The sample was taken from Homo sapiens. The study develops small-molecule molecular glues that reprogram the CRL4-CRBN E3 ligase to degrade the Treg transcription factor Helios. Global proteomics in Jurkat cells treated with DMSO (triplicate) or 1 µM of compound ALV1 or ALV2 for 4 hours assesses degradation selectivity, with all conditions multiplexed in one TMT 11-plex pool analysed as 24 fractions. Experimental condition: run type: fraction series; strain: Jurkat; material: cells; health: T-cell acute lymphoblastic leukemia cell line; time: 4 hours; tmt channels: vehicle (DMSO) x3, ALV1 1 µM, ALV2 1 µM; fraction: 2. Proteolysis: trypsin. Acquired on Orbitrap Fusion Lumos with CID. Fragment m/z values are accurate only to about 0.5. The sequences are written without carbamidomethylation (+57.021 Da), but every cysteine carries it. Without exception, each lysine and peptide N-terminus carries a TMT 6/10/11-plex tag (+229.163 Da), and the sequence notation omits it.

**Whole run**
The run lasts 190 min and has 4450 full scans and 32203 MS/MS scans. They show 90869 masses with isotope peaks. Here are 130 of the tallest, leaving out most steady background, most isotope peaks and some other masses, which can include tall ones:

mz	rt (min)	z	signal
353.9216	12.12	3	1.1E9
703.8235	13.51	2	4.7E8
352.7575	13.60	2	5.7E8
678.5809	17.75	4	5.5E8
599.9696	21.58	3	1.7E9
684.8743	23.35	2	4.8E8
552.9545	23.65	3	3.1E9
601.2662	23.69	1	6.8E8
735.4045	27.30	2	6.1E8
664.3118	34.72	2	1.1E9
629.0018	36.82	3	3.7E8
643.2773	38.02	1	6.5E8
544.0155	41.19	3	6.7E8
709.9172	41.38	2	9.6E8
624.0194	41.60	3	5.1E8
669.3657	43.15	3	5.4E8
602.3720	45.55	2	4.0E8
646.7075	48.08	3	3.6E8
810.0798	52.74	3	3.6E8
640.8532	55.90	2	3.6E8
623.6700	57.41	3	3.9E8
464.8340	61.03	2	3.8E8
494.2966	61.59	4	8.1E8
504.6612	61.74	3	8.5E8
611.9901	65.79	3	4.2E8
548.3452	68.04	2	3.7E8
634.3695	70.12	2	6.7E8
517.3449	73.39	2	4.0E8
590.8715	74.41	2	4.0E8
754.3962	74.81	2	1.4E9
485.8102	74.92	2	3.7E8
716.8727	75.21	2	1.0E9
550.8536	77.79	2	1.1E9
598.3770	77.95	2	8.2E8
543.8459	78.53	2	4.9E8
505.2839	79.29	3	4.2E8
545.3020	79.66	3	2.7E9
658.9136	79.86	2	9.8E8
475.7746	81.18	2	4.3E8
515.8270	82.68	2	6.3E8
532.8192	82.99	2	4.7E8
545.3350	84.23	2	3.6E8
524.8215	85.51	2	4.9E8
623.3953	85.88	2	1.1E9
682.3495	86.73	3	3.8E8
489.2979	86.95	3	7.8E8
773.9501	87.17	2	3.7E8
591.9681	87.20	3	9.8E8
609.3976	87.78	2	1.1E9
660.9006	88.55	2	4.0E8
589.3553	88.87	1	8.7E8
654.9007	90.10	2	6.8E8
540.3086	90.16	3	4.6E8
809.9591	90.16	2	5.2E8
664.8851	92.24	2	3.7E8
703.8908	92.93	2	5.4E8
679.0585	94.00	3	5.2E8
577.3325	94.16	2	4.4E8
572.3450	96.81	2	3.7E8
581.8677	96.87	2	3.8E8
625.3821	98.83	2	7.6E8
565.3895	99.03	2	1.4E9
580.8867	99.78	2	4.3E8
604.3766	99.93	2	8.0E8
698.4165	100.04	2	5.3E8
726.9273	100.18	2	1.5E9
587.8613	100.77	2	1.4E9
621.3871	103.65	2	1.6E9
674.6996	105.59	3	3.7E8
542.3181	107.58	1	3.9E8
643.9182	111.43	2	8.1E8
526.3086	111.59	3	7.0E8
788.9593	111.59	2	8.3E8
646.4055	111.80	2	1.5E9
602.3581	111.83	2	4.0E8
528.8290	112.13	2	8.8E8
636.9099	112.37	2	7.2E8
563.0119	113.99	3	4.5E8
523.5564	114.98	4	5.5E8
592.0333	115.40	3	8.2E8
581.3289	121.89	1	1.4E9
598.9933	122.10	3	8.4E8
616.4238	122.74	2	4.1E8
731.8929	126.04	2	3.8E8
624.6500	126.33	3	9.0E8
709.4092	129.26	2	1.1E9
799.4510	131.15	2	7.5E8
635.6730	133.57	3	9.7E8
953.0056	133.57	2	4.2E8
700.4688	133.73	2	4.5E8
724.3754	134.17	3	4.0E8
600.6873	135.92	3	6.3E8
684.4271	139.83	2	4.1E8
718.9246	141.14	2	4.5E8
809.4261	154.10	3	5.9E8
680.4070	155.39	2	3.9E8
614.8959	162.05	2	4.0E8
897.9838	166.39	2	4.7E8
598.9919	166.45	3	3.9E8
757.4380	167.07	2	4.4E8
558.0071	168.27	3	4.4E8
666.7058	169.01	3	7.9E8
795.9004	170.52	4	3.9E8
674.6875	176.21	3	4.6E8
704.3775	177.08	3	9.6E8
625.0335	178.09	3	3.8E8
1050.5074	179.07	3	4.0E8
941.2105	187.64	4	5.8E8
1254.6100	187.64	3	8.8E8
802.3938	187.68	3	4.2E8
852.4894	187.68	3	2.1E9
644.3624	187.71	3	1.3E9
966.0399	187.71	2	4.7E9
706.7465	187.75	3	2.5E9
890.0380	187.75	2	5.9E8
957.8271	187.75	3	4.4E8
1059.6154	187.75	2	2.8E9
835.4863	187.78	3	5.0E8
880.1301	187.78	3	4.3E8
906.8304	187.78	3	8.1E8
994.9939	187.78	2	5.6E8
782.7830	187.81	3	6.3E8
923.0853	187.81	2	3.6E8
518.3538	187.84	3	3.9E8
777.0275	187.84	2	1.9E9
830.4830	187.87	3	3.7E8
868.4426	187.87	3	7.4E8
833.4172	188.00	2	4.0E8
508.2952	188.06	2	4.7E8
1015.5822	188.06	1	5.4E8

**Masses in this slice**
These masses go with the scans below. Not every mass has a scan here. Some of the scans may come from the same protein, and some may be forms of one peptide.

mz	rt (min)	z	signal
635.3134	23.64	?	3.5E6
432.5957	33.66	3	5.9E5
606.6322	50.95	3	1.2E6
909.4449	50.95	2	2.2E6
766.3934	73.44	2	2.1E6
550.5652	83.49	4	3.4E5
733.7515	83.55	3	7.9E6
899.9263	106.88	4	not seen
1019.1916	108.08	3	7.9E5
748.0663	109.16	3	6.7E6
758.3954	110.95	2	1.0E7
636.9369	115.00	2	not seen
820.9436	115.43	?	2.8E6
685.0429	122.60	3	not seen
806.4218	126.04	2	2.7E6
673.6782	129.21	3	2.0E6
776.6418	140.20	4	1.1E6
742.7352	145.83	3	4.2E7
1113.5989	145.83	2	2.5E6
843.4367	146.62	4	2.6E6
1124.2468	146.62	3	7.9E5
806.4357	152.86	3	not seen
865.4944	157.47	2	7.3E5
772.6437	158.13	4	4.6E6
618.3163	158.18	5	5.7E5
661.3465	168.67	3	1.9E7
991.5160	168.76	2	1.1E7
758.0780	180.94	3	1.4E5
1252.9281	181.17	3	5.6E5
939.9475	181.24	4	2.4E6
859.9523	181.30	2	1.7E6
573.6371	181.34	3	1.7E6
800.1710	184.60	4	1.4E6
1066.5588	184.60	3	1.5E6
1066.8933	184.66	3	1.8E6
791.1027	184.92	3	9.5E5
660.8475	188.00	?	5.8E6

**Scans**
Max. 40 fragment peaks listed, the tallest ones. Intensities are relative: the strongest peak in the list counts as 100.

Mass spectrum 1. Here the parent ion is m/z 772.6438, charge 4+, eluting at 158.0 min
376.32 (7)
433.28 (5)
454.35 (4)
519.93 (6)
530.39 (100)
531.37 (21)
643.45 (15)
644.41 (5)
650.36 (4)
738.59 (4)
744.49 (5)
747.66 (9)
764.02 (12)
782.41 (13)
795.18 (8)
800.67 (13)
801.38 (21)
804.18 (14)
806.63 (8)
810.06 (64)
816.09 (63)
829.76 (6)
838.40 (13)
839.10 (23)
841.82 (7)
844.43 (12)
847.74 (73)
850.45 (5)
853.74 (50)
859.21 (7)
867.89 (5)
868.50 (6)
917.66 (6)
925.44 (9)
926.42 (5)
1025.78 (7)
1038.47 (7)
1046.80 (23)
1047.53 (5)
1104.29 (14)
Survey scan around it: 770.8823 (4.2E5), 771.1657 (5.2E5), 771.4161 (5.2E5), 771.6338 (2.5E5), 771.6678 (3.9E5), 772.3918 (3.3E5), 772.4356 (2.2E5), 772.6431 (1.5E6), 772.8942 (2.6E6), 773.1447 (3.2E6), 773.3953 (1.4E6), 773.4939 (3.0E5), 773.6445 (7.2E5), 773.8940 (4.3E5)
Peptide: CLFMSGLSEVQLNHMDDHTLPGK (prob. 0.99)
From: G/T mismatch-specific thymine DNA glycosylase (TDG, Q13569)
Peak identities: 530.39 = y3, 816.09 = b19³⁺, 853.74 = b20³⁺, 1046.80 = b16²⁺, 531.37 = y3 M+1, 643.45 = y4, 1104.29 = b17²⁺, 804.18 = y12²⁺, 782.41 = b18³⁺, 747.66 = y11²⁺, 925.44 = b6, 1038.47 = b7, 1025.78 = y16²⁺, 376.32 = y1, 868.50 = b5, 917.66 = y14²⁺, 744.49 = y5, 850.45 = b5-H2O, 433.28 = y2, 644.41 = y4 M+1, 867.89 = y13²⁺, 926.42 = b6 M+1, 650.36 = b3

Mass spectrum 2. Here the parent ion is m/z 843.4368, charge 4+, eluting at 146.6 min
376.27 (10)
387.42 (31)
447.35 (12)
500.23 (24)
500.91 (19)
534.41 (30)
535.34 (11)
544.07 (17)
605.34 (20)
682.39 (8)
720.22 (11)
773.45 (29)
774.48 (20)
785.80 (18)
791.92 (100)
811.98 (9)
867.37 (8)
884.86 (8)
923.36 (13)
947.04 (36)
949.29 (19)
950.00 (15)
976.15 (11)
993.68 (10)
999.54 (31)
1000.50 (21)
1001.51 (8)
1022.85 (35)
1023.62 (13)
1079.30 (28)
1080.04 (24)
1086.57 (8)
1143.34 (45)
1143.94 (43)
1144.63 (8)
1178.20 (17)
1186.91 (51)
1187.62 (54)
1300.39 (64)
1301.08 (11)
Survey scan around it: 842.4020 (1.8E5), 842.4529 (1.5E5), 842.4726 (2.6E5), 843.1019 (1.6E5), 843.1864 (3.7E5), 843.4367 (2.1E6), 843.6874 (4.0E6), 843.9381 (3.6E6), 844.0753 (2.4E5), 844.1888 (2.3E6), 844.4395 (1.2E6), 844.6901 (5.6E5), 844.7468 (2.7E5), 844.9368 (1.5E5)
Peptide: LSVGEQPDVTHDPYEFLQSPEPAASAK (prob. 0.90)
From: Bromodomain-containing protein 9 (BRD9, Q9H8M2)
Peak identities: 1186.91 = b19²⁺, 1143.34 = b18²⁺, 1022.85 = b16²⁺, 999.54 = y8, 387.42 = y6²⁺, 534.41 = y3, 773.45 = y6, 1079.30 = b17²⁺, 500.23 = y8²⁺, 1000.50 = y8 M+1, 605.34 = y4, 949.29 = b15²⁺, 544.07 = y9²⁺, 447.35 = y2, 535.34 = y3 M+1, 376.27 = y1, 1086.57 = y9, 884.86 = b14²⁺

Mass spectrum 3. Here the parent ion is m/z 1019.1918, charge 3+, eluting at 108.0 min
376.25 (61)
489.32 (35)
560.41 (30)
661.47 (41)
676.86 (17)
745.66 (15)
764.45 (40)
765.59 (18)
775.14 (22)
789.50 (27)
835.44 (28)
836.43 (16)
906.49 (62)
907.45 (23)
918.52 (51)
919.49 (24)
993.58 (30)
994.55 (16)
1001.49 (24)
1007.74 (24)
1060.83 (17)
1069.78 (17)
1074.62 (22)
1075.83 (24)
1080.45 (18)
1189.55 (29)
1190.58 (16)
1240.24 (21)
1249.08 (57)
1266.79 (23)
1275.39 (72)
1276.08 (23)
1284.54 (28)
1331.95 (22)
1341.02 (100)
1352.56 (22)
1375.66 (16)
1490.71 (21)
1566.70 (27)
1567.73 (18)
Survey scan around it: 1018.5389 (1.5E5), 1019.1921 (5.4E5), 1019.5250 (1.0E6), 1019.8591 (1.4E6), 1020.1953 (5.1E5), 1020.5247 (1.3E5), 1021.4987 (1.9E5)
Peptide: NFSSVAASSGNTTLNGEDGVEQTAIK (prob. 0.99)
From: Zinc finger MIZ domain-containing protein 1 (ZMIZ1, Q9ULJ6)
Peak identities: 1341.02 = b25²⁺, 1275.39 = b24-H2O²⁺, 906.49 = b7, 376.25 = y1, 1249.08 = b23²⁺, 918.52 = y6, 661.47 = y4, 764.45 = b5, 489.32 = y2, 560.41 = y3, 993.58 = b8, 1284.54 = b24²⁺, 835.44 = b6, 789.50 = y5, 1566.70 = b14, 919.49 = y6 M+1, 1075.83 = y19²⁺, 907.45 = b7 M+1, 1074.62 = y8, 1352.56 = b12, 775.14 = b14-H2O²⁺, 1567.73 = b14 M+1, 1080.45 = b9, 765.59 = b5 M+1, 1069.78 = b20²⁺, 676.86 = b12²⁺, 994.55 = b8 M+1, 1375.66 = y11, 836.43 = b6 M+1, 745.66 = y12²⁺

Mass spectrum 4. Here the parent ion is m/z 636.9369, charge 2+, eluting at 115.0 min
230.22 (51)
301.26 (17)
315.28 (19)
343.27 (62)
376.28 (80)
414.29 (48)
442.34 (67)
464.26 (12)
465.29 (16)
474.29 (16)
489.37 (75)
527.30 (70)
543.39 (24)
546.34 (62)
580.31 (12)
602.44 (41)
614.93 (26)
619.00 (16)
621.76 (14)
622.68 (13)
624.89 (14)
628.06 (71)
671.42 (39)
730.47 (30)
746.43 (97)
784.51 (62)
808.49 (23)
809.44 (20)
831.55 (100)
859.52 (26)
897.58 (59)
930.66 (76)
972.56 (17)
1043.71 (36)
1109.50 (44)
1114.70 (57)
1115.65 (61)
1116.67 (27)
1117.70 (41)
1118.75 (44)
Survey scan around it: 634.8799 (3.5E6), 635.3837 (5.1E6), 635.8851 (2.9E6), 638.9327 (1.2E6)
Peptide: LVTQIIK (prob. 0.99)
From: Intermembrane lipid transfer protein VPS13A (VPS13A, Q96RL7)
Peak identities: 831.55 = y5, 376.28 = y1, 930.66 = y6, 489.37 = y2, 628.06 = precursor-H2O²⁺, 442.34 = b2, 343.27 = b1, 784.51 = b5, 897.58 = b6, 414.29 = a2, 602.44 = y3, 671.42 = b4, 730.47 = y4, 543.39 = b3, 315.28 = a1

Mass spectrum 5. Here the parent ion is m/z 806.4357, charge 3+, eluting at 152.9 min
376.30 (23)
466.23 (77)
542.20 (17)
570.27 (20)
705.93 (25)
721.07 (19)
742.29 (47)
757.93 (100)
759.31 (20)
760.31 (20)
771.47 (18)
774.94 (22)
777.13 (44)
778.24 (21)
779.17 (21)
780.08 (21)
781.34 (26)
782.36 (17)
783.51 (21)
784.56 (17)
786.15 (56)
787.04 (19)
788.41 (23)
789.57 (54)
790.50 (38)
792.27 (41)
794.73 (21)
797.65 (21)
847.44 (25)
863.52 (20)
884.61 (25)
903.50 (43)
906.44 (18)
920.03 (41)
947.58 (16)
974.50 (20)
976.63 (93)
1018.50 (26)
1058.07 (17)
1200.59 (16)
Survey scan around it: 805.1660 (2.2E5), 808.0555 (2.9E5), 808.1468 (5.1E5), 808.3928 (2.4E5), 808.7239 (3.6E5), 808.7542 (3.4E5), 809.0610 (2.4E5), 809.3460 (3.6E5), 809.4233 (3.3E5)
Peptide: M[+15.9949]VGGGGVGGGLLENANPLIYQR (prob. 0.90)
From: Cytosolic iron-sulfur assembly component 2B (CIAO2B, Q9Y3D0)
Peak identities: 757.93 = b15²⁺, 976.63 = b19²⁺, 466.23 = y3, 789.57 = y6, 903.50 = y7, 920.03 = b18²⁺, 863.52 = b17²⁺, 974.50 = y8 or b10, 771.47 = y6-H2O, 1058.07 = b20²⁺, 1200.59 = b12 or y10-NH3

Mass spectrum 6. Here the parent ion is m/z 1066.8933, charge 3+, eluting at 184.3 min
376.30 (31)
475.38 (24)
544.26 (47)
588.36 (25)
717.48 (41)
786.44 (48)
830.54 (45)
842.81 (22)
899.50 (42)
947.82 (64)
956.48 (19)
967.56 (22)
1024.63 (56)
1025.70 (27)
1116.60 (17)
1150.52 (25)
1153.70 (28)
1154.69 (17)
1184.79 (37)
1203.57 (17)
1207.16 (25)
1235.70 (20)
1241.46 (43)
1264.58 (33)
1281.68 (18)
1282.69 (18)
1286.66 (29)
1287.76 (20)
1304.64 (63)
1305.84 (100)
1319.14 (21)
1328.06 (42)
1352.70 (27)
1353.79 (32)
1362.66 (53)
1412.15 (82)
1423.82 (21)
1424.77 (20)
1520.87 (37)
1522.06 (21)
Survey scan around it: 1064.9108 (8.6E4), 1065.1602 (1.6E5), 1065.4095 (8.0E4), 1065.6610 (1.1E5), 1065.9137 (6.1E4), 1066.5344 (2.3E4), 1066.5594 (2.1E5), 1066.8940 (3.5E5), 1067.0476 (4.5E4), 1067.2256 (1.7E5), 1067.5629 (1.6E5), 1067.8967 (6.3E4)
Peptide: AGADIELGCSTPLMEAAQEGHLELVK isolated at M+1 (prob. 0.50) or AGADIELGCSTPLMEAAQ[+0.9840]EGHLELVK (prob. 0.45)
The extra dalton could be deamidation or an isotope peak.
From: Ankyrin repeat domain-containing protein 17 (ANKRD17, O75179)
Peak identities for the leading candidate: 1305.84 = b23²⁺, 1412.15 = b25²⁺, 947.82 = y15²⁺ or y24³⁺, 1304.64 = b11, 1024.63 = y7, 1362.66 = b24²⁺, 786.44 = b6, 544.26 = b4, 830.54 = y5, 1241.46 = b22²⁺, 899.50 = b7, 1328.06 = y22²⁺, 717.48 = y4, 1184.79 = b21²⁺, 376.30 = y1, 1286.66 = b11-H2O, 1153.70 = y8, 1025.70 = y7 M+1, 1352.70 = y10, 588.36 = y3, 1150.52 = y19²⁺, 475.38 = y2, 967.56 = y6, 842.81 = y13²⁺, 1319.14 = y22-NH3²⁺ or y22-H2O²⁺, 1423.82 = y11, 1424.77 = y11 M+1, 1287.76 = b11-H2O M+1, 956.48 = b8, 1281.68 = y9, 1154.69 = y8 M+1, 1116.60 = b9, 1203.57 = b10

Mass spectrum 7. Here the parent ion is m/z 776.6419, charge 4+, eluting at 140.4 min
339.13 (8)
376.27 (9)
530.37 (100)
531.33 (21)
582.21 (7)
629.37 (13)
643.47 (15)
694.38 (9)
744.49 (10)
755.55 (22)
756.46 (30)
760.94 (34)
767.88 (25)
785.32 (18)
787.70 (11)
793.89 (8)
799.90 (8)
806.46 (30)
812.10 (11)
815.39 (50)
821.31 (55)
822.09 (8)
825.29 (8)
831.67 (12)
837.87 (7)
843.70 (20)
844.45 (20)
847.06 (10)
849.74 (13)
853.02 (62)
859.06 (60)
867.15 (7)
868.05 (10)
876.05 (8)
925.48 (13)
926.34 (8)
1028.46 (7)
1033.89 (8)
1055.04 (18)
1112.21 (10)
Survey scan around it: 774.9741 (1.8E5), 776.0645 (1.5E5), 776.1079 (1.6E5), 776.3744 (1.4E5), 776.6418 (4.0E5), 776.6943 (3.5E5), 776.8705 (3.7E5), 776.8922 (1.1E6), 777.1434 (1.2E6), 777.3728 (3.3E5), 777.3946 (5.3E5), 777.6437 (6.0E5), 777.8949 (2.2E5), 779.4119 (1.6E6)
Against scan 1, the neutral mass is about 15.99 Da heavier. Shared peaks include that scan's y1, y3, y4 and y5. Moved by the same mass, divided by the ion's charge: scan 1's b17²⁺ to 1112.21, b18³⁺ to 787.70, b19³⁺ to 821.31, b20³⁺ to 859.06, y11²⁺ to 755.55.
Peptide: CLFMSGLSEVQLNHM[+15.9949]DDHTLPGK (prob. 0.98)
From: G/T mismatch-specific thymine DNA glycosylase (TDG, Q13569)
Peak identities: 530.37 = y3, 859.06 = b20³⁺, 821.31 = b19³⁺, 755.55 = y11²⁺, 531.33 = y3 M+1, 643.47 = y4, 925.48 = b6 or y14²⁺, 787.70 = b18³⁺, 812.10 = y12²⁺, 744.49 = y5, 868.05 = y21³⁺, 1112.21 = b17²⁺, 376.27 = y1, 876.05 = y13²⁺, 1033.89 = y16²⁺, 867.15 = y13-H2O²⁺

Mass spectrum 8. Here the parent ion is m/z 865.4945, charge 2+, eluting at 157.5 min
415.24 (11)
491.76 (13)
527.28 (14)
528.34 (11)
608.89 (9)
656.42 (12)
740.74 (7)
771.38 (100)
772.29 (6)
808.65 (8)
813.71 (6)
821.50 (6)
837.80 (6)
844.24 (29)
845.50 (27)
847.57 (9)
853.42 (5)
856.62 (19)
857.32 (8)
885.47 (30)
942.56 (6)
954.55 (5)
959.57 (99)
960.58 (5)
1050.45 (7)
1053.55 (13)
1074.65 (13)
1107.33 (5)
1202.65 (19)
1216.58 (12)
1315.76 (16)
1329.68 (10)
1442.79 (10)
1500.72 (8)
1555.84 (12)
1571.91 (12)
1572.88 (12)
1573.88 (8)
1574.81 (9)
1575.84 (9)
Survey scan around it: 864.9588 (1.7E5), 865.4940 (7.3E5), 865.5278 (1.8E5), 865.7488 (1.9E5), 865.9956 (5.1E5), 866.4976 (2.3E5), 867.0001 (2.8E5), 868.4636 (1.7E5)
Peptide: GQLQDNPAYLLLR (prob. 0.99)
From: snRNA-activating protein complex subunit 4 (SNAPC4, Q5SXM2)
Peak identities: 771.38 = b5, 959.57 = y8, 885.47 = b6, 845.50 = y7, 856.62 = precursor-H2O²⁺, 1202.65 = y10, 1315.76 = y11, 1074.65 = y9, 1053.55 = b8, 1216.58 = b9, 656.42 = b4, 1555.84 = b12, 528.34 = b3, 415.24 = b2, 1329.68 = b10, 1442.79 = b11, 772.29 = b5 M+1, 942.56 = y8-NH3, 960.58 = y8 M+1, 954.55 = a7

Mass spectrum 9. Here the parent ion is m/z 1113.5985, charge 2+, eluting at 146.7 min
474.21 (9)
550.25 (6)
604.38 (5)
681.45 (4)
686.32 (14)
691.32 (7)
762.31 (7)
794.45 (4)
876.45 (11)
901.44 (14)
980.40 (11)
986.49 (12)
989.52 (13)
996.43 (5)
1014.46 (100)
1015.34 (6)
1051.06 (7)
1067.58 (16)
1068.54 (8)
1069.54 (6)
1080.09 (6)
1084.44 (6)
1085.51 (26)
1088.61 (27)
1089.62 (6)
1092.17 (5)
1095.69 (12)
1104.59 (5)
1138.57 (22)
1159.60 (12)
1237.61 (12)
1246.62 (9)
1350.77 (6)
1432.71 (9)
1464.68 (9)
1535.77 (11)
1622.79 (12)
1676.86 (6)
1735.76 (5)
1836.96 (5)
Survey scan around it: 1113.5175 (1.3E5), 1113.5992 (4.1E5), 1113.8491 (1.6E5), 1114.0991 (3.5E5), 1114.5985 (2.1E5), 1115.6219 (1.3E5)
Peptide: CTLSANLVASGELMSSK (prob. 0.99)
From: U5 small nuclear ribonucleoprotein 200 kDa helicase (SNRNP200, O75643)
Peak identities: 1088.61 = b8, 1138.57 = y9, 1067.58 = y8, 989.52 = b7, 1159.60 = b9, 1237.61 = y10, 1622.79 = y14, 876.45 = b6, 980.40 = y7, 1535.77 = y13, 1464.68 = y12, 1246.62 = b10, 1432.71 = b12, 474.21 = b2-NH3, 1068.54 = y8 M+1, 691.32 = b4, 762.31 = b5, 1350.77 = y11, 1089.62 = b8 M+1, 1676.86 = b14, 550.25 = y3, 604.38 = b3, 1836.96 = y16, 1104.59 = precursor-H2O²⁺, 681.45 = y4, 794.45 = y5

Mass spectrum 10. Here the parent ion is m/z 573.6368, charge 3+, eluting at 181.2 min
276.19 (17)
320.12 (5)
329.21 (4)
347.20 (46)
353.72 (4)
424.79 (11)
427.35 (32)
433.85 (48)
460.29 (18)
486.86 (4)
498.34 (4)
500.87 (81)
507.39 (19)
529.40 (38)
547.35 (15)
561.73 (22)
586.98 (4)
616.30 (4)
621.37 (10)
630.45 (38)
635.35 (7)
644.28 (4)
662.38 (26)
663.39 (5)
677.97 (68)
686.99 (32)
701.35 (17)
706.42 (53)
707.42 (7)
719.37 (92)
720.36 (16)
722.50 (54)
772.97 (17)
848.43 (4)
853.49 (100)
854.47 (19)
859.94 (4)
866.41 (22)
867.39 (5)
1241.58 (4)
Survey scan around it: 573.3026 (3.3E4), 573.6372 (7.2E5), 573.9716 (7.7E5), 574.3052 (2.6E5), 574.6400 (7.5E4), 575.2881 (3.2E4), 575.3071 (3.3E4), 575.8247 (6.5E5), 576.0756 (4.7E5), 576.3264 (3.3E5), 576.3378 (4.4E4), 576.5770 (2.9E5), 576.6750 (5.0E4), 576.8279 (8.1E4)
Peptide: ELYAFFGDSLATR (prob. 0.99)
From: TAF6-like RNA polymerase II p300/CBP-associated factor-associated factor 65 kDa subunit 6L (TAF6L, Q9Y6J9)
Peak identities: 853.49 = b5, 719.37 = y7, 500.87 = b6²⁺, 677.97 = b10-H2O²⁺, 722.50 = b11²⁺, 706.42 = b4, 433.85 = y8²⁺, 347.20 = y3, 529.40 = b7²⁺, 630.45 = b9²⁺, 427.35 = b5²⁺, 686.99 = b10²⁺, 662.38 = y6, 866.41 = y8, 507.39 = y9²⁺, 854.47 = b5 M+1, 460.29 = y4, 701.35 = y7-H2O, 772.97 = b12²⁺, 276.19 = y2, 720.36 = y7 M+1, 547.35 = y5, 424.79 = y8-H2O²⁺, 621.37 = b9-H2O²⁺, 707.42 = b4 M+1, 635.35 = b3, 867.39 = y8 M+1, 663.39 = y6 M+1, 848.43 = y8-H2O, 498.34 = y9-H2O²⁺, 586.98 = b8²⁺, 1241.58 = b9-H2O, 353.72 = b4²⁺, 329.21 = y3-H2O, 644.28 = y6-H2O

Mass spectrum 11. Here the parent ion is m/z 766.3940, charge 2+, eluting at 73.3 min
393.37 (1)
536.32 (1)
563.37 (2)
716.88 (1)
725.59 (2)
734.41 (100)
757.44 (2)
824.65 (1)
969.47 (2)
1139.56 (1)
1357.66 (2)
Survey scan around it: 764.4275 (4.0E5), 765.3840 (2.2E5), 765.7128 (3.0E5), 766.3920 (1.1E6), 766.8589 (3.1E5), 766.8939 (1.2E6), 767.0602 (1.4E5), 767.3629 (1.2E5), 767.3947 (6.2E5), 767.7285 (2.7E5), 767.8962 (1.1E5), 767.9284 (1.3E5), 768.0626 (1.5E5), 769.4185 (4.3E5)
Peptide: YGIGFTNM[+15.9949]VER (prob. 0.90)
From: G/T mismatch-specific thymine DNA glycosylase (TDG, Q13569)
Peak identities: 757.44 = precursor-H2O²⁺, 563.37 = b3, 969.47 = y8, 1357.66 = b10, 1139.56 = y10

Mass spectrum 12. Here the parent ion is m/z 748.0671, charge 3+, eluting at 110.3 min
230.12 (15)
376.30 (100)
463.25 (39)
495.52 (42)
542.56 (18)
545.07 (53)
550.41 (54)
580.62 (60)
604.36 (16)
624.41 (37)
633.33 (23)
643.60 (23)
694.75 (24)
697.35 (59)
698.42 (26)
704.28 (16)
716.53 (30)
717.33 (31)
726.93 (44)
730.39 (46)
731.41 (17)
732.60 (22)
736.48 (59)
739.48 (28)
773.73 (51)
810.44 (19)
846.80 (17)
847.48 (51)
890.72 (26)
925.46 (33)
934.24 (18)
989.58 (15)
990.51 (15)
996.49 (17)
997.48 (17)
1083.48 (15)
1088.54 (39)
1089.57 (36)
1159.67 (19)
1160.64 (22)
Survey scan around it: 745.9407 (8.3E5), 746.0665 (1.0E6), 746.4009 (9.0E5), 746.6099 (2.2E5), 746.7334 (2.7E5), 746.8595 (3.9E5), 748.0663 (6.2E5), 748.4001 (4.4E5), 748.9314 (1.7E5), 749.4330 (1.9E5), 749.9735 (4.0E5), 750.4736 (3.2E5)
Compared with scan 9, the neutral mass is about 16.00 Da heavier. Shared peaks include scan 9's b3, b7, b8, b9 and y3. Shifted by that mass: scan 9's y4 to 697.35, y5 to 810.44, y7 to 996.49, y8 to 1083.48.
Peptide: CTLSANLVASGELM[+15.9949]SSK (prob. 0.99)
From: U5 small nuclear ribonucleoprotein 200 kDa helicase (SNRNP200, O75643)
Peak identities: 376.30 = y1, 580.62 = b9²⁺, 697.35 = y4, 550.41 = y3, 545.07 = b8²⁺, 773.73 = b13²⁺, 463.25 = y2, 1088.54 = b8, 717.33 = b12²⁺, 698.42 = y4 M+1, 890.72 = b15²⁺, 643.60 = b11-H2O²⁺, 810.44 = y5, 1159.67 = b9, 542.56 = y8²⁺, 934.24 = b16²⁺, 996.49 = y7, 846.80 = b14²⁺, 604.36 = b3, 1083.48 = y8, 989.58 = b7

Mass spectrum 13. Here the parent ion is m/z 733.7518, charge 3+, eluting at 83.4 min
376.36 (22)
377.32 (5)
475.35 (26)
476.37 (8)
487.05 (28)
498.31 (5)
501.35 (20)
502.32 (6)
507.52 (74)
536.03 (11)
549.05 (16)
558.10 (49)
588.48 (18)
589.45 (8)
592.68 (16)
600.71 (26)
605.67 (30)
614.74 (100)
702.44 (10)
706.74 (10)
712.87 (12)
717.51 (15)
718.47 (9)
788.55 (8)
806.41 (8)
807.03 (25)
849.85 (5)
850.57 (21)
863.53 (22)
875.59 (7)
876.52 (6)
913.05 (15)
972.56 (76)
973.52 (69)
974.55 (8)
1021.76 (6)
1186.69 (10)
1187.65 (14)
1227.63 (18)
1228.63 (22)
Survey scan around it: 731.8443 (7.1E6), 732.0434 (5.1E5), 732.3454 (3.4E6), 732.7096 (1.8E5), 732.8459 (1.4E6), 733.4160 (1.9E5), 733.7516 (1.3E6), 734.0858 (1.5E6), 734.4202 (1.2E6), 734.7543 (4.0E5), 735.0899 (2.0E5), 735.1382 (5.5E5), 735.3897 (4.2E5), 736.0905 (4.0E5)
Peptide: RDPGSVGDTIPSAELVK (prob. 0.99)
From: Proteasome activator complex subunit 4 (PSME4, Q14997)
Peak identities: 614.74 = b10²⁺, 972.56 = y7, 507.52 = b8²⁺, 558.10 = b9²⁺, 487.05 = y7²⁺, 475.35 = y2, 376.36 = y1, 501.35 = b2, 1227.63 = b10, 588.48 = y3, 549.05 = b9-H2O²⁺, 717.51 = y4, 706.74 = b12²⁺, 1186.69 = y9, 718.47 = y4 M+1, 806.41 = b14²⁺, 476.37 = y2 M+1, 788.55 = y5, 589.45 = y3 M+1, 875.59 = y6, 502.32 = b2 M+1, 377.32 = y1 M+1, 498.31 = b8-H2O²⁺, 849.85 = y15²⁺

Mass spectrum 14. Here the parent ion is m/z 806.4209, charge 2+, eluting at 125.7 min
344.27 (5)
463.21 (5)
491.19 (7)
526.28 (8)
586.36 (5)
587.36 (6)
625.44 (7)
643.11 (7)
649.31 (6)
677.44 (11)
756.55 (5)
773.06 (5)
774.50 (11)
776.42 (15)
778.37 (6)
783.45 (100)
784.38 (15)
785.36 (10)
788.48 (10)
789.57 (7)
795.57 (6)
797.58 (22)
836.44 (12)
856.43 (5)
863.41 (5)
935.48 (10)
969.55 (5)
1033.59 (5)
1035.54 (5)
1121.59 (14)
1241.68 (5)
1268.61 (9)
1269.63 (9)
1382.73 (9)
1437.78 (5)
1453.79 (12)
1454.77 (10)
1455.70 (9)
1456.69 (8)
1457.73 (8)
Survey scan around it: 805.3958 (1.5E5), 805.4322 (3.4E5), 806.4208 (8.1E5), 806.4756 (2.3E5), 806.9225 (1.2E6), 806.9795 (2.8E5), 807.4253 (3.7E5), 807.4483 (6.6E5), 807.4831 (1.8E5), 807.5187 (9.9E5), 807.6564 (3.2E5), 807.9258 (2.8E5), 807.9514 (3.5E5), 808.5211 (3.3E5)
Peptide: NFWVSGLS[+27.9949]STTR (prob. 0.30) or NFWVSGLSS[+27.9949]TTR (prob. 0.30) or NFWVSGLSST[+27.9949]TR (prob. 0.15) or NFWVSGLSSTT[+27.9949]R (prob. 0.15)
The fragments leave the site open.
From: Scaffold attachment factor B1 (SAFB, Q15424)
Peak identities for the leading candidate: 797.58 = precursor-H2O²⁺, 776.42 = b4, 1121.59 = y10, 836.44 = y8, 677.44 = b3, 935.48 = y9, 1268.61 = y11, 491.19 = b2, 649.31 = a3, 1033.59 = b7, 344.27 = b1, 863.41 = b5, 1437.78 = b11, 463.21 = a2

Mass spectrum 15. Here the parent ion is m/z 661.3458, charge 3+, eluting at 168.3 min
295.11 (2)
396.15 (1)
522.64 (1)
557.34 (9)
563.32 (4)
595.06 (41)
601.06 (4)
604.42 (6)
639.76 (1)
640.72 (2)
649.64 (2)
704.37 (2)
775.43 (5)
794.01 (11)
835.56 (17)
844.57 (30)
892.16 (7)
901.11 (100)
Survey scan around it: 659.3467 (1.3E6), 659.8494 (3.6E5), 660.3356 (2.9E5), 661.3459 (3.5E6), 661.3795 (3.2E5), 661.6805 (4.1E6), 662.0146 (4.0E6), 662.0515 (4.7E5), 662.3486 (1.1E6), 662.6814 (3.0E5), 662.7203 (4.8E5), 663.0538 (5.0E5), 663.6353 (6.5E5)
Peptide: LDFVAPATGAHNYTLY (prob. 0.90)
From: U5 small nuclear ribonucleoprotein 200 kDa helicase (SNRNP200, O75643)
Peak identities: 901.11 = b15²⁺, 844.57 = b14²⁺, 835.56 = b14-H2O²⁺, 794.01 = b13²⁺, 892.16 = b15-H2O²⁺, 604.42 = y11²⁺, 775.43 = b5, 295.11 = y2, 704.37 = b4, 396.15 = y3

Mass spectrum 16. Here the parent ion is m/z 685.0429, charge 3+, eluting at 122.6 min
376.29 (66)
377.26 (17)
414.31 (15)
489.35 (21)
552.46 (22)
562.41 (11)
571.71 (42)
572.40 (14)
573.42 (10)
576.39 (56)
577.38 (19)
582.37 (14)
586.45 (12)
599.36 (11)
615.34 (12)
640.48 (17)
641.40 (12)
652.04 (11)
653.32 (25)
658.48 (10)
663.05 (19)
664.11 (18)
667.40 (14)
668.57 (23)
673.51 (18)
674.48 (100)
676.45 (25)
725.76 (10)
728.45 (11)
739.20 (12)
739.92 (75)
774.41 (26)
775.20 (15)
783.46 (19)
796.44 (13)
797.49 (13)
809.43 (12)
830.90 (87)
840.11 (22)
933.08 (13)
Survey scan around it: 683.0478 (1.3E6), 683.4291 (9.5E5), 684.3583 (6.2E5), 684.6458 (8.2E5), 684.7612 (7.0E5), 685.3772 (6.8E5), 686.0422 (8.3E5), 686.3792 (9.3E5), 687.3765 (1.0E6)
Peptide: unknown

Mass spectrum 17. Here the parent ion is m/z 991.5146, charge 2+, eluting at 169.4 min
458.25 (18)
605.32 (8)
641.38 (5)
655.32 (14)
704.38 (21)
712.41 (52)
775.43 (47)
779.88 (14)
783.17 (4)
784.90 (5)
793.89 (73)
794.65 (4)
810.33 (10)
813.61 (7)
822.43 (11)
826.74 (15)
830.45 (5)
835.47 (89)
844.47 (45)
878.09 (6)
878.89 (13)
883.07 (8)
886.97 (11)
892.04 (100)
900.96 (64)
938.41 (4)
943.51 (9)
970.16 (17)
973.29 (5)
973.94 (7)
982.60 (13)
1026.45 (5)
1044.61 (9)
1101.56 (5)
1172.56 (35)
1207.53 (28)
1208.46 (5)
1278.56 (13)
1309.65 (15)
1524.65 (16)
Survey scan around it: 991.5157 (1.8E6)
Same neutral mass as scan 15, at another charge. Recurring here: scan 15's b4, b5, b13²⁺ and b15²⁺.
Peptide: LDFVAPATGAHNYTLY (prob. 0.99)
From: U5 small nuclear ribonucleoprotein 200 kDa helicase (SNRNP200, O75643)
Peak identities: 892.04 = b15-H2O²⁺, 793.89 = b13²⁺, 900.96 = b15²⁺, 712.41 = b12²⁺, 775.43 = b5, 844.47 = a6 or b14²⁺, 1172.56 = b10, 1207.53 = y11, 704.38 = b4, 458.25 = b2, 1524.65 = y14, 1309.65 = b11, 655.32 = y5-H2O or b11²⁺, 1278.56 = y12, 982.60 = precursor-H2O²⁺, 810.33 = y6, 1044.61 = b8, 943.51 = b7, 605.32 = b3, 1101.56 = b9, 1026.45 = b8-H2O, 1208.46 = y11 M+1, 784.90 = b13-H2O²⁺, 938.41 = y8

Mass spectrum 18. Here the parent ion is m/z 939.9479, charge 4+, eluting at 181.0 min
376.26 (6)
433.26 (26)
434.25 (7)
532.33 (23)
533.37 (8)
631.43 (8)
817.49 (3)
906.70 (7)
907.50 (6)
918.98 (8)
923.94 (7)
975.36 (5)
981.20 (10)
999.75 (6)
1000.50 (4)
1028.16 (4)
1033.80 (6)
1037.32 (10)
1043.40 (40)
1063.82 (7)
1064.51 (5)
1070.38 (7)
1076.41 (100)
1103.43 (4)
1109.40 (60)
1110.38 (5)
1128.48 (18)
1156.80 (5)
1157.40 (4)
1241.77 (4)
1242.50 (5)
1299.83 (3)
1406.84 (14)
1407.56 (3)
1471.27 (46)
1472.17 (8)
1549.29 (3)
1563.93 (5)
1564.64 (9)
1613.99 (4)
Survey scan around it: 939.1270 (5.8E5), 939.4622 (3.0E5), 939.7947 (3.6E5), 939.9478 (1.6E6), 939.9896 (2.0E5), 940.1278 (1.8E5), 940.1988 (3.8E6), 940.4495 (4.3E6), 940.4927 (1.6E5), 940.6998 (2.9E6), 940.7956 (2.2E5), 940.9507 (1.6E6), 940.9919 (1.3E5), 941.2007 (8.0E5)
Peptide: GGAFDGTM[+15.9949]NGPFGHGYGEGAGEGIDDVEWVVGK (prob. 0.90)
From: EH domain-containing protein 1 (EHD1, Q9H4M9)
Peak identities: 433.26 = y2, 532.33 = y3, 533.37 = y3 M+1, 631.43 = y4, 906.70 = b16²⁺, 1063.82 = b20²⁺, 434.25 = y2 M+1, 999.75 = b18²⁺, 376.26 = y1, 1156.80 = b22²⁺, 1563.93 = b29²⁺, 1241.77 = b24²⁺, 1028.16 = b19²⁺, 817.49 = y5

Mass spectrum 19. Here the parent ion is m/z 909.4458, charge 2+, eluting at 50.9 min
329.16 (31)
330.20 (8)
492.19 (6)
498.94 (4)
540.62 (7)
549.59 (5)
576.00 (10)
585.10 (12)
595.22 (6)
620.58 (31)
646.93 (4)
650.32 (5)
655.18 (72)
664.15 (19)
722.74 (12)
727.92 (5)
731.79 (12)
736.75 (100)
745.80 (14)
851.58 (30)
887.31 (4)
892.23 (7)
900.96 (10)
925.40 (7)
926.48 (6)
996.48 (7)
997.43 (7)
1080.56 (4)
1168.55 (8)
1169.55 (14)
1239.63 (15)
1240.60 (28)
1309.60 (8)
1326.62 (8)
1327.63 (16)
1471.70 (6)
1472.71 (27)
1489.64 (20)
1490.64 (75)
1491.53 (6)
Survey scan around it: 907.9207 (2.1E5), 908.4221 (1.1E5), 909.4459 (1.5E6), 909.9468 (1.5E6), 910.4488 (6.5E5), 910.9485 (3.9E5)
Peptide: NNHCGIATAASYPNV (prob. 0.99)
From: Cathepsin L2 (CTSV, O60911)
Peak identities: 620.58 = b10²⁺, 329.16 = y3, 1472.71 = b12-NH3, 1489.64 = b12, 664.15 = b11²⁺, 1239.63 = b10, 745.80 = b12²⁺, 585.10 = b9²⁺, 576.00 = b9-H2O²⁺, 1168.55 = b9, 1326.62 = b11, 1309.60 = b11-NH3, 925.40 = b6, 996.48 = b7, 492.19 = y4, 595.22 = b3, 1471.70 = b12-H2O, 926.48 = b6 M+1, 650.32 = y6, 498.94 = b7²⁺, 1080.56 = b8-NH3

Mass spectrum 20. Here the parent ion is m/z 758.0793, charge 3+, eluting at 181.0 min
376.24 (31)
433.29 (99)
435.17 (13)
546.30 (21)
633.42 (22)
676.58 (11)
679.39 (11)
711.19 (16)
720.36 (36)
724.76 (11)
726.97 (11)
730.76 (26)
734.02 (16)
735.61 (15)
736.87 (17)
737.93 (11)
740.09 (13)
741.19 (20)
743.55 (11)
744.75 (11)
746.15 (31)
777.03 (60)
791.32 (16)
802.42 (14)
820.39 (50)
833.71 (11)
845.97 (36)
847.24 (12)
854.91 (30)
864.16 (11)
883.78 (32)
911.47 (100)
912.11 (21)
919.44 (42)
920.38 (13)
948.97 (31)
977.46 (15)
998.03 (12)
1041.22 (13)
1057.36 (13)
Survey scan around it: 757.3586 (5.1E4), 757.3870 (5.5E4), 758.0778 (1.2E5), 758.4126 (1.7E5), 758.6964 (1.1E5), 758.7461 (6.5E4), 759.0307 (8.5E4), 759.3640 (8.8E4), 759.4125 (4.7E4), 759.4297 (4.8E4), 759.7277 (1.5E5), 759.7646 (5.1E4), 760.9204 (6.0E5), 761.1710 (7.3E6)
Peptide: SYPDVSVDISM[+15.9949]LSSLGK (prob. 0.99)
From: Bromodomain-containing protein 9 (BRD9, Q9H8M2)
Peak identities: 911.47 = b15-H2O²⁺, 433.29 = y2, 777.03 = b12²⁺, 820.39 = b13²⁺, 720.36 = y5, 948.97 = b16²⁺, 376.24 = y1, 854.91 = b14-H2O²⁺, 633.42 = y4, 546.30 = y3, 791.32 = b5, 977.46 = b7, 864.16 = b14²⁺

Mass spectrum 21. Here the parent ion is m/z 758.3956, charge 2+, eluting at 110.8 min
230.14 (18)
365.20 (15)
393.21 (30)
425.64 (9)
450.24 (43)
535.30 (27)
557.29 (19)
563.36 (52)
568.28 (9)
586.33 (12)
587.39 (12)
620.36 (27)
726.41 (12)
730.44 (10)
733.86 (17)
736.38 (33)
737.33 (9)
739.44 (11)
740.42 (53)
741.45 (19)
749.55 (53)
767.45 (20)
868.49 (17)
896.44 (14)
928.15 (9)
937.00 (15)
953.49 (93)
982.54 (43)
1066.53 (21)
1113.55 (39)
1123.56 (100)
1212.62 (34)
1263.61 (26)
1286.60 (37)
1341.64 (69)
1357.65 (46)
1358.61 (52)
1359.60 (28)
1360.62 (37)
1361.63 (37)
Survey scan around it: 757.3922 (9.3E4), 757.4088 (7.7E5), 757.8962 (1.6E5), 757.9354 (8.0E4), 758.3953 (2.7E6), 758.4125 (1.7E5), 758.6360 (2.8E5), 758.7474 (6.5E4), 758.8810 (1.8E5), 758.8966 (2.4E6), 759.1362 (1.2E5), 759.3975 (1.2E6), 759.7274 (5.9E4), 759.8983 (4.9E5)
Relative to scan 11, the neutral mass is about 16.00 Da lighter. Recurring here: scan 11's b3. Shifted by that mass: that scan's b10 to 1341.64, y8 to 953.49, y10 to 1123.56.
Peptide: YGIGFTNMVER (prob. 0.99)
From: G/T mismatch-specific thymine DNA glycosylase (TDG, Q13569)
Peak identities: 1123.56 = y10, 953.49 = y8, 1341.64 = b10, 749.55 = precursor-H2O²⁺, 563.36 = b3, 982.54 = b7, 450.24 = b2, 1113.55 = b8, 1212.62 = b9, 393.21 = b1, 535.30 = a3, 620.36 = b4, 1066.53 = y9, 767.45 = b5, 868.49 = b6, 365.20 = a1, 896.44 = y7, 739.44 = a5

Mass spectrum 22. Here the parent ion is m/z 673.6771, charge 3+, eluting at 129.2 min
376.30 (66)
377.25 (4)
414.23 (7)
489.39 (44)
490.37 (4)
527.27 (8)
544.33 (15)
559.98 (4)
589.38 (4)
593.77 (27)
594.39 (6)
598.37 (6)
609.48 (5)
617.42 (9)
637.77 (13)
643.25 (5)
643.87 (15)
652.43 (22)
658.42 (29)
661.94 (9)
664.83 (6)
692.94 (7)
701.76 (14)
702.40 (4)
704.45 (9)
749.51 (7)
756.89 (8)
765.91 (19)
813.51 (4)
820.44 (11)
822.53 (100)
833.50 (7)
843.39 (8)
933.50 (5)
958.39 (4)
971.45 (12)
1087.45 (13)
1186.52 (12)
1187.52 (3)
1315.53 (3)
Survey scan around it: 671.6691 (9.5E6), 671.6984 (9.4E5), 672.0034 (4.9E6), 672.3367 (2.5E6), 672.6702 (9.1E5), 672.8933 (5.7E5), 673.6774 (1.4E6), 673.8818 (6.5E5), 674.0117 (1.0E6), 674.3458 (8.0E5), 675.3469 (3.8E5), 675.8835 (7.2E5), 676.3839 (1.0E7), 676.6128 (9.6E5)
Peptide: M[+15.9949]TMYADEVESQLK (prob. 0.80) or MTM[+15.9949]YADEVESQLK (prob. 0.20)
The fragments leave the site open.
From: Nuclear cap-binding protein subunit 3 (NCBP3, Q53F19)
Peak identities for the leading candidate: 822.53 = b12²⁺, 376.30 = y1, 489.39 = y2, 658.42 = b9²⁺, 593.77 = b8²⁺, 765.91 = b11²⁺, 544.33 = b7²⁺, 701.76 = b10²⁺, 1087.45 = b7, 1186.52 = b8, 704.45 = y4, 617.42 = y3, 756.89 = b11-H2O²⁺, 843.39 = b5, 692.94 = b10-H2O²⁺, 833.50 = y5, 609.48 = b3, 377.25 = b1, 490.37 = y2 M+1, 958.39 = b6, 1187.52 = b8 M+1, 1315.53 = b9

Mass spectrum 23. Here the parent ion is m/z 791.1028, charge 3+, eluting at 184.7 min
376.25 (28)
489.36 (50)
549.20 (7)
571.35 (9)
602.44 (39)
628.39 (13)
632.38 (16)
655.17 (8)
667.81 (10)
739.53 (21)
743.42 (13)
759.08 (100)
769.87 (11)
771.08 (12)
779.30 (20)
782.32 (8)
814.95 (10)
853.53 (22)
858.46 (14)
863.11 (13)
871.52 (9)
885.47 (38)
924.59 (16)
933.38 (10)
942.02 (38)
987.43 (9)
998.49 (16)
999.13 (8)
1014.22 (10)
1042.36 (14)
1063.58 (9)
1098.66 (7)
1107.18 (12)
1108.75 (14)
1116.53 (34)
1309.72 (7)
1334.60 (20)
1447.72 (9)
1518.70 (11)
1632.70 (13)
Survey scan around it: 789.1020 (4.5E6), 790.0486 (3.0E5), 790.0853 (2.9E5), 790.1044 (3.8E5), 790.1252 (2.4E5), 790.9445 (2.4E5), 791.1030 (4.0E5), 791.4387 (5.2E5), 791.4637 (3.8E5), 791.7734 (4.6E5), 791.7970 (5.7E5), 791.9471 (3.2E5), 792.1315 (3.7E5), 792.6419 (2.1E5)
Peptide: DGLLDDEEFALANHLIK (prob. 0.99)
From: EH domain-containing protein 1 (EHD1, Q9H4M9)
Peak identities: 489.36 = y2, 602.44 = y3, 885.47 = b14²⁺, 942.02 = b15²⁺, 1116.53 = b8, 376.25 = y1, 853.53 = y5, 739.53 = y4, 1334.60 = b10, 924.59 = y6, 998.49 = b16²⁺, 632.38 = b9²⁺, 1108.75 = y8, 858.46 = b6, 1632.70 = b13, 743.42 = b5, 628.39 = b4 or y9²⁺, 1518.70 = b12, 1014.22 = y16²⁺, 667.81 = b10²⁺, 814.95 = y12²⁺, 987.43 = b7, 1447.72 = b11, 1098.66 = b8-H2O

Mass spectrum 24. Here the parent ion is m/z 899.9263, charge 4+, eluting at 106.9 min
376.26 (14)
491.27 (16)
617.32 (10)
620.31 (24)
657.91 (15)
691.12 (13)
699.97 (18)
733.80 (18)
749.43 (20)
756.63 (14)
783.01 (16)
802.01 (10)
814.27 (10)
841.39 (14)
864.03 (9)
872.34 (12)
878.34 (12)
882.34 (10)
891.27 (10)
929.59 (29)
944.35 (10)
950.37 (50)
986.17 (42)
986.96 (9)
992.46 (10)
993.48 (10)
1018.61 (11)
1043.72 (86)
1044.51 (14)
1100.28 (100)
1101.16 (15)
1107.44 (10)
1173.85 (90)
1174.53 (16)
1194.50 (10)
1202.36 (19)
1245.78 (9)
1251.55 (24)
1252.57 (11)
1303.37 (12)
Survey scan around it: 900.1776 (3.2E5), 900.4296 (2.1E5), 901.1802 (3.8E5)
Peptide: KPATPAEDDEDDDIDLFGSDNEEEDK (prob. 0.99)
From: Elongation factor 1-delta (EEF1D, P29692)
Peak identities: 1100.28 = b16²⁺, 1173.85 = b17²⁺, 1043.72 = b15²⁺, 986.17 = b14²⁺, 929.59 = b13²⁺, 620.31 = y3, 1251.55 = y9, 749.43 = y4, 1202.36 = b18²⁺, 699.97 = y10²⁺, 491.27 = y2, 376.26 = y1, 1303.37 = b20²⁺, 878.34 = y5, 1252.57 = y9 M+1, 992.46 = y6, 1194.50 = y8, 1107.44 = y7, 1245.78 = b19²⁺

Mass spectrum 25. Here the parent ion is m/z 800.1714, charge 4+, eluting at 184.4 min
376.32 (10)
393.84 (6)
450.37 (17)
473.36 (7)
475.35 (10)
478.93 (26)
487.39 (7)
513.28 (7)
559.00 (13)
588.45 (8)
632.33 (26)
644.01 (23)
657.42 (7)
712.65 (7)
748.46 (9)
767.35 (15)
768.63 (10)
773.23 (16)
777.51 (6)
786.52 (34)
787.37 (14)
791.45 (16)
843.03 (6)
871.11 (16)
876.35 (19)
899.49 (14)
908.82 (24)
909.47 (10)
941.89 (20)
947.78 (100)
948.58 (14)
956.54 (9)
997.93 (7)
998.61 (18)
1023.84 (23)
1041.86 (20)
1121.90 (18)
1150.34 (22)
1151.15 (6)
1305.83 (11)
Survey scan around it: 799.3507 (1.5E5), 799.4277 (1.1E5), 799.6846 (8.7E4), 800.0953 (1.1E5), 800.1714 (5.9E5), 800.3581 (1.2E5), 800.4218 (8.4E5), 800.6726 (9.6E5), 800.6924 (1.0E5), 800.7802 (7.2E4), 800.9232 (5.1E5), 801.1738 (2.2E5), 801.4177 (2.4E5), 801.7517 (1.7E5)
Peptide: AGADIELGCSTPLMEAAQEGHLELVK (prob. 0.90)
From: Ankyrin repeat domain-containing protein 17 (ANKRD17, O75179)
Peak identities: 947.78 = y15²⁺ or y24³⁺, 786.52 = b6, 478.93 = b8²⁺, 632.33 = y15³⁺, 1150.34 = y19²⁺, 1041.86 = y17²⁺, 1121.90 = y18²⁺, 450.37 = b7²⁺, 767.35 = y19³⁺, 899.49 = b7, 787.37 = b6 M+1, 559.00 = b9²⁺, 1305.83 = b23²⁺, 376.32 = y1, 475.35 = y2, 748.46 = y18³⁺, 956.54 = b8, 588.45 = y3, 657.42 = b5, 712.65 = y11²⁺, 997.93 = y16²⁺, 513.28 = y7²⁺, 393.84 = b6²⁺

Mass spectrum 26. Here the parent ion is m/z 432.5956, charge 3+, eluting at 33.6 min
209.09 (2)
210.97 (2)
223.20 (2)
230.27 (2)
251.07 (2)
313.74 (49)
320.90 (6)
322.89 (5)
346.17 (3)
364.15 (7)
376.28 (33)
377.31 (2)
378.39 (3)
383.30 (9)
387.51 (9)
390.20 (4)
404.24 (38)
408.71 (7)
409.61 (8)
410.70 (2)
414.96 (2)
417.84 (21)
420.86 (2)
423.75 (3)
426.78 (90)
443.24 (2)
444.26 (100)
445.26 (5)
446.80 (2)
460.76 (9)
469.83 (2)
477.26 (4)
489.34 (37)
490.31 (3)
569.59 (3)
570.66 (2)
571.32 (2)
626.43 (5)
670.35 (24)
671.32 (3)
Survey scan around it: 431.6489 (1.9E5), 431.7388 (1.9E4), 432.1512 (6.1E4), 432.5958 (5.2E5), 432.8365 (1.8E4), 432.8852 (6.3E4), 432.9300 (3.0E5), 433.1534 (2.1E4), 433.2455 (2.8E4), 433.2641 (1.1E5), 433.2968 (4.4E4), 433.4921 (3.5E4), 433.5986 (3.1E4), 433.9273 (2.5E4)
Peptide: VDPEHLK (prob. 0.99)
From: Inhibitor of Bruton tyrosine kinase (IBTK, Q9P2D0)
Peak identities: 444.26 = b2, 313.74 = y3²⁺, 404.24 = b5²⁺, 489.34 = y2, 376.28 = y1, 670.35 = b4, 417.84 = y5-H2O²⁺, 460.76 = b6²⁺, 445.26 = b2 M+1, 626.43 = y3, 378.39 = y4²⁺, 671.32 = b4 M+1, 490.31 = y2 M+1, 377.31 = y1 M+1

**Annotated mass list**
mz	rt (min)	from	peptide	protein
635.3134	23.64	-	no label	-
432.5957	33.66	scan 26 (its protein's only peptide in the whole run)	VDPEHLK	IBTK (rests on one peptide)
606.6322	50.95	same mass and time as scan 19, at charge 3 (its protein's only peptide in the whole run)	NNHCGIATAASYPNV	CTSV (rests on one peptide)
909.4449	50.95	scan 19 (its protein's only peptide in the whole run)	NNHCGIATAASYPNV	CTSV (rests on one peptide)
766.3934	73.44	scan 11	YGIGFTNM[+15.9949]VER	TDG
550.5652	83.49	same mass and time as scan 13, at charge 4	RDPGSVGDTIPSAELVK	PSME4
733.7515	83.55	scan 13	RDPGSVGDTIPSAELVK	PSME4
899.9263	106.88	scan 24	KPATPAEDDEDDDIDLFGSDNEEEDK	EEF1D
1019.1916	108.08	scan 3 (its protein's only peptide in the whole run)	NFSSVAASSGNTTLNGEDGVEQTAIK	ZMIZ1 (rests on one peptide)
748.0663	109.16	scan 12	CTLSANLVASGELM[+15.9949]SSK	SNRNP200
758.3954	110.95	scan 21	YGIGFTNMVER	TDG
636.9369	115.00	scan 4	LVTQIIK	VPS13A
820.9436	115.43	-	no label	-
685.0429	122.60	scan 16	no label	-
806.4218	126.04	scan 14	NFWVSGLS[+27.9949]STTR (site uncertain)	SAFB
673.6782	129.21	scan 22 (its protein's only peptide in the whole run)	M[+15.9949]TMYADEVESQLK (site uncertain)	NCBP3 (rests on one peptide)
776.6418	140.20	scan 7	CLFMSGLSEVQLNHM[+15.9949]DDHTLPGK	TDG
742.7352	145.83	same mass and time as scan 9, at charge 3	CTLSANLVASGELMSSK	SNRNP200
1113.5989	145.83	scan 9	CTLSANLVASGELMSSK	SNRNP200
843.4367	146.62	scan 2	LSVGEQPDVTHDPYEFLQSPEPAASAK	BRD9
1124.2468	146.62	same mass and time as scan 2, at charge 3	LSVGEQPDVTHDPYEFLQSPEPAASAK	BRD9
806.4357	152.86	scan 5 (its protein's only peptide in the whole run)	M[+15.9949]VGGGGVGGGLLENANPLIYQR	CIAO2B (rests on one peptide)
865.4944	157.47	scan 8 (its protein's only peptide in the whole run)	GQLQDNPAYLLLR	SNAPC4 (rests on one peptide)
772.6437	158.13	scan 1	CLFMSGLSEVQLNHMDDHTLPGK	TDG
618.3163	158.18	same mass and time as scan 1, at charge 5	CLFMSGLSEVQLNHMDDHTLPGK	TDG
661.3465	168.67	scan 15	LDFVAPATGAHNYTLY	SNRNP200
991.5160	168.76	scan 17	LDFVAPATGAHNYTLY	SNRNP200
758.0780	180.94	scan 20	SYPDVSVDISM[+15.9949]LSSLGK	BRD9
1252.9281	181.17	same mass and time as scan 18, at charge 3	GGAFDGTM[+15.9949]NGPFGHGYGEGAGEGIDDVEWVVGK	EHD1
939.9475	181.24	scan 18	GGAFDGTM[+15.9949]NGPFGHGYGEGAGEGIDDVEWVVGK	EHD1
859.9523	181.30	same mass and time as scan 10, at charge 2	ELYAFFGDSLATR	TAF6L
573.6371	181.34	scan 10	ELYAFFGDSLATR	TAF6L
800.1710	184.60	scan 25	AGADIELGCSTPLMEAAQEGHLELVK	ANKRD17
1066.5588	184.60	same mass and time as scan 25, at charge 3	AGADIELGCSTPLMEAAQEGHLELVK	ANKRD17
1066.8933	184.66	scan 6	AGADIELGCSTPLMEAAQEGHLELVK isolated at M+1 (uncertain)	ANKRD17
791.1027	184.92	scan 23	DGLLDDEEFALANHLIK	EHD1
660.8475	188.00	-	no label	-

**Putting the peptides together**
- Scans 1, 7, 11 and 21: 2 peptides of G/T mismatch-specific thymine DNA glycosylase (TDG, Q13569). These scans cover residues 162-195 of its 410 residues.
- Scans 2 and 20: 2 peptides of Bromodomain-containing protein 9 (BRD9, Q9H8M2). These scans cover residues 494-510 and 570-596 of its 597 residues.
- Scans 9, 12, 15 and 17: 2 peptides of U5 small nuclear ribonucleoprotein 200 kDa helicase (SNRNP200, O75643). These scans cover residues 238-254 and 2092-2107 of its 2136 residues.
- Scans 18 and 23: 2 peptides of EH domain-containing protein 1 (EHD1, Q9H4M9). These scans cover residues 411-443 and 493-509 of its 534 residues.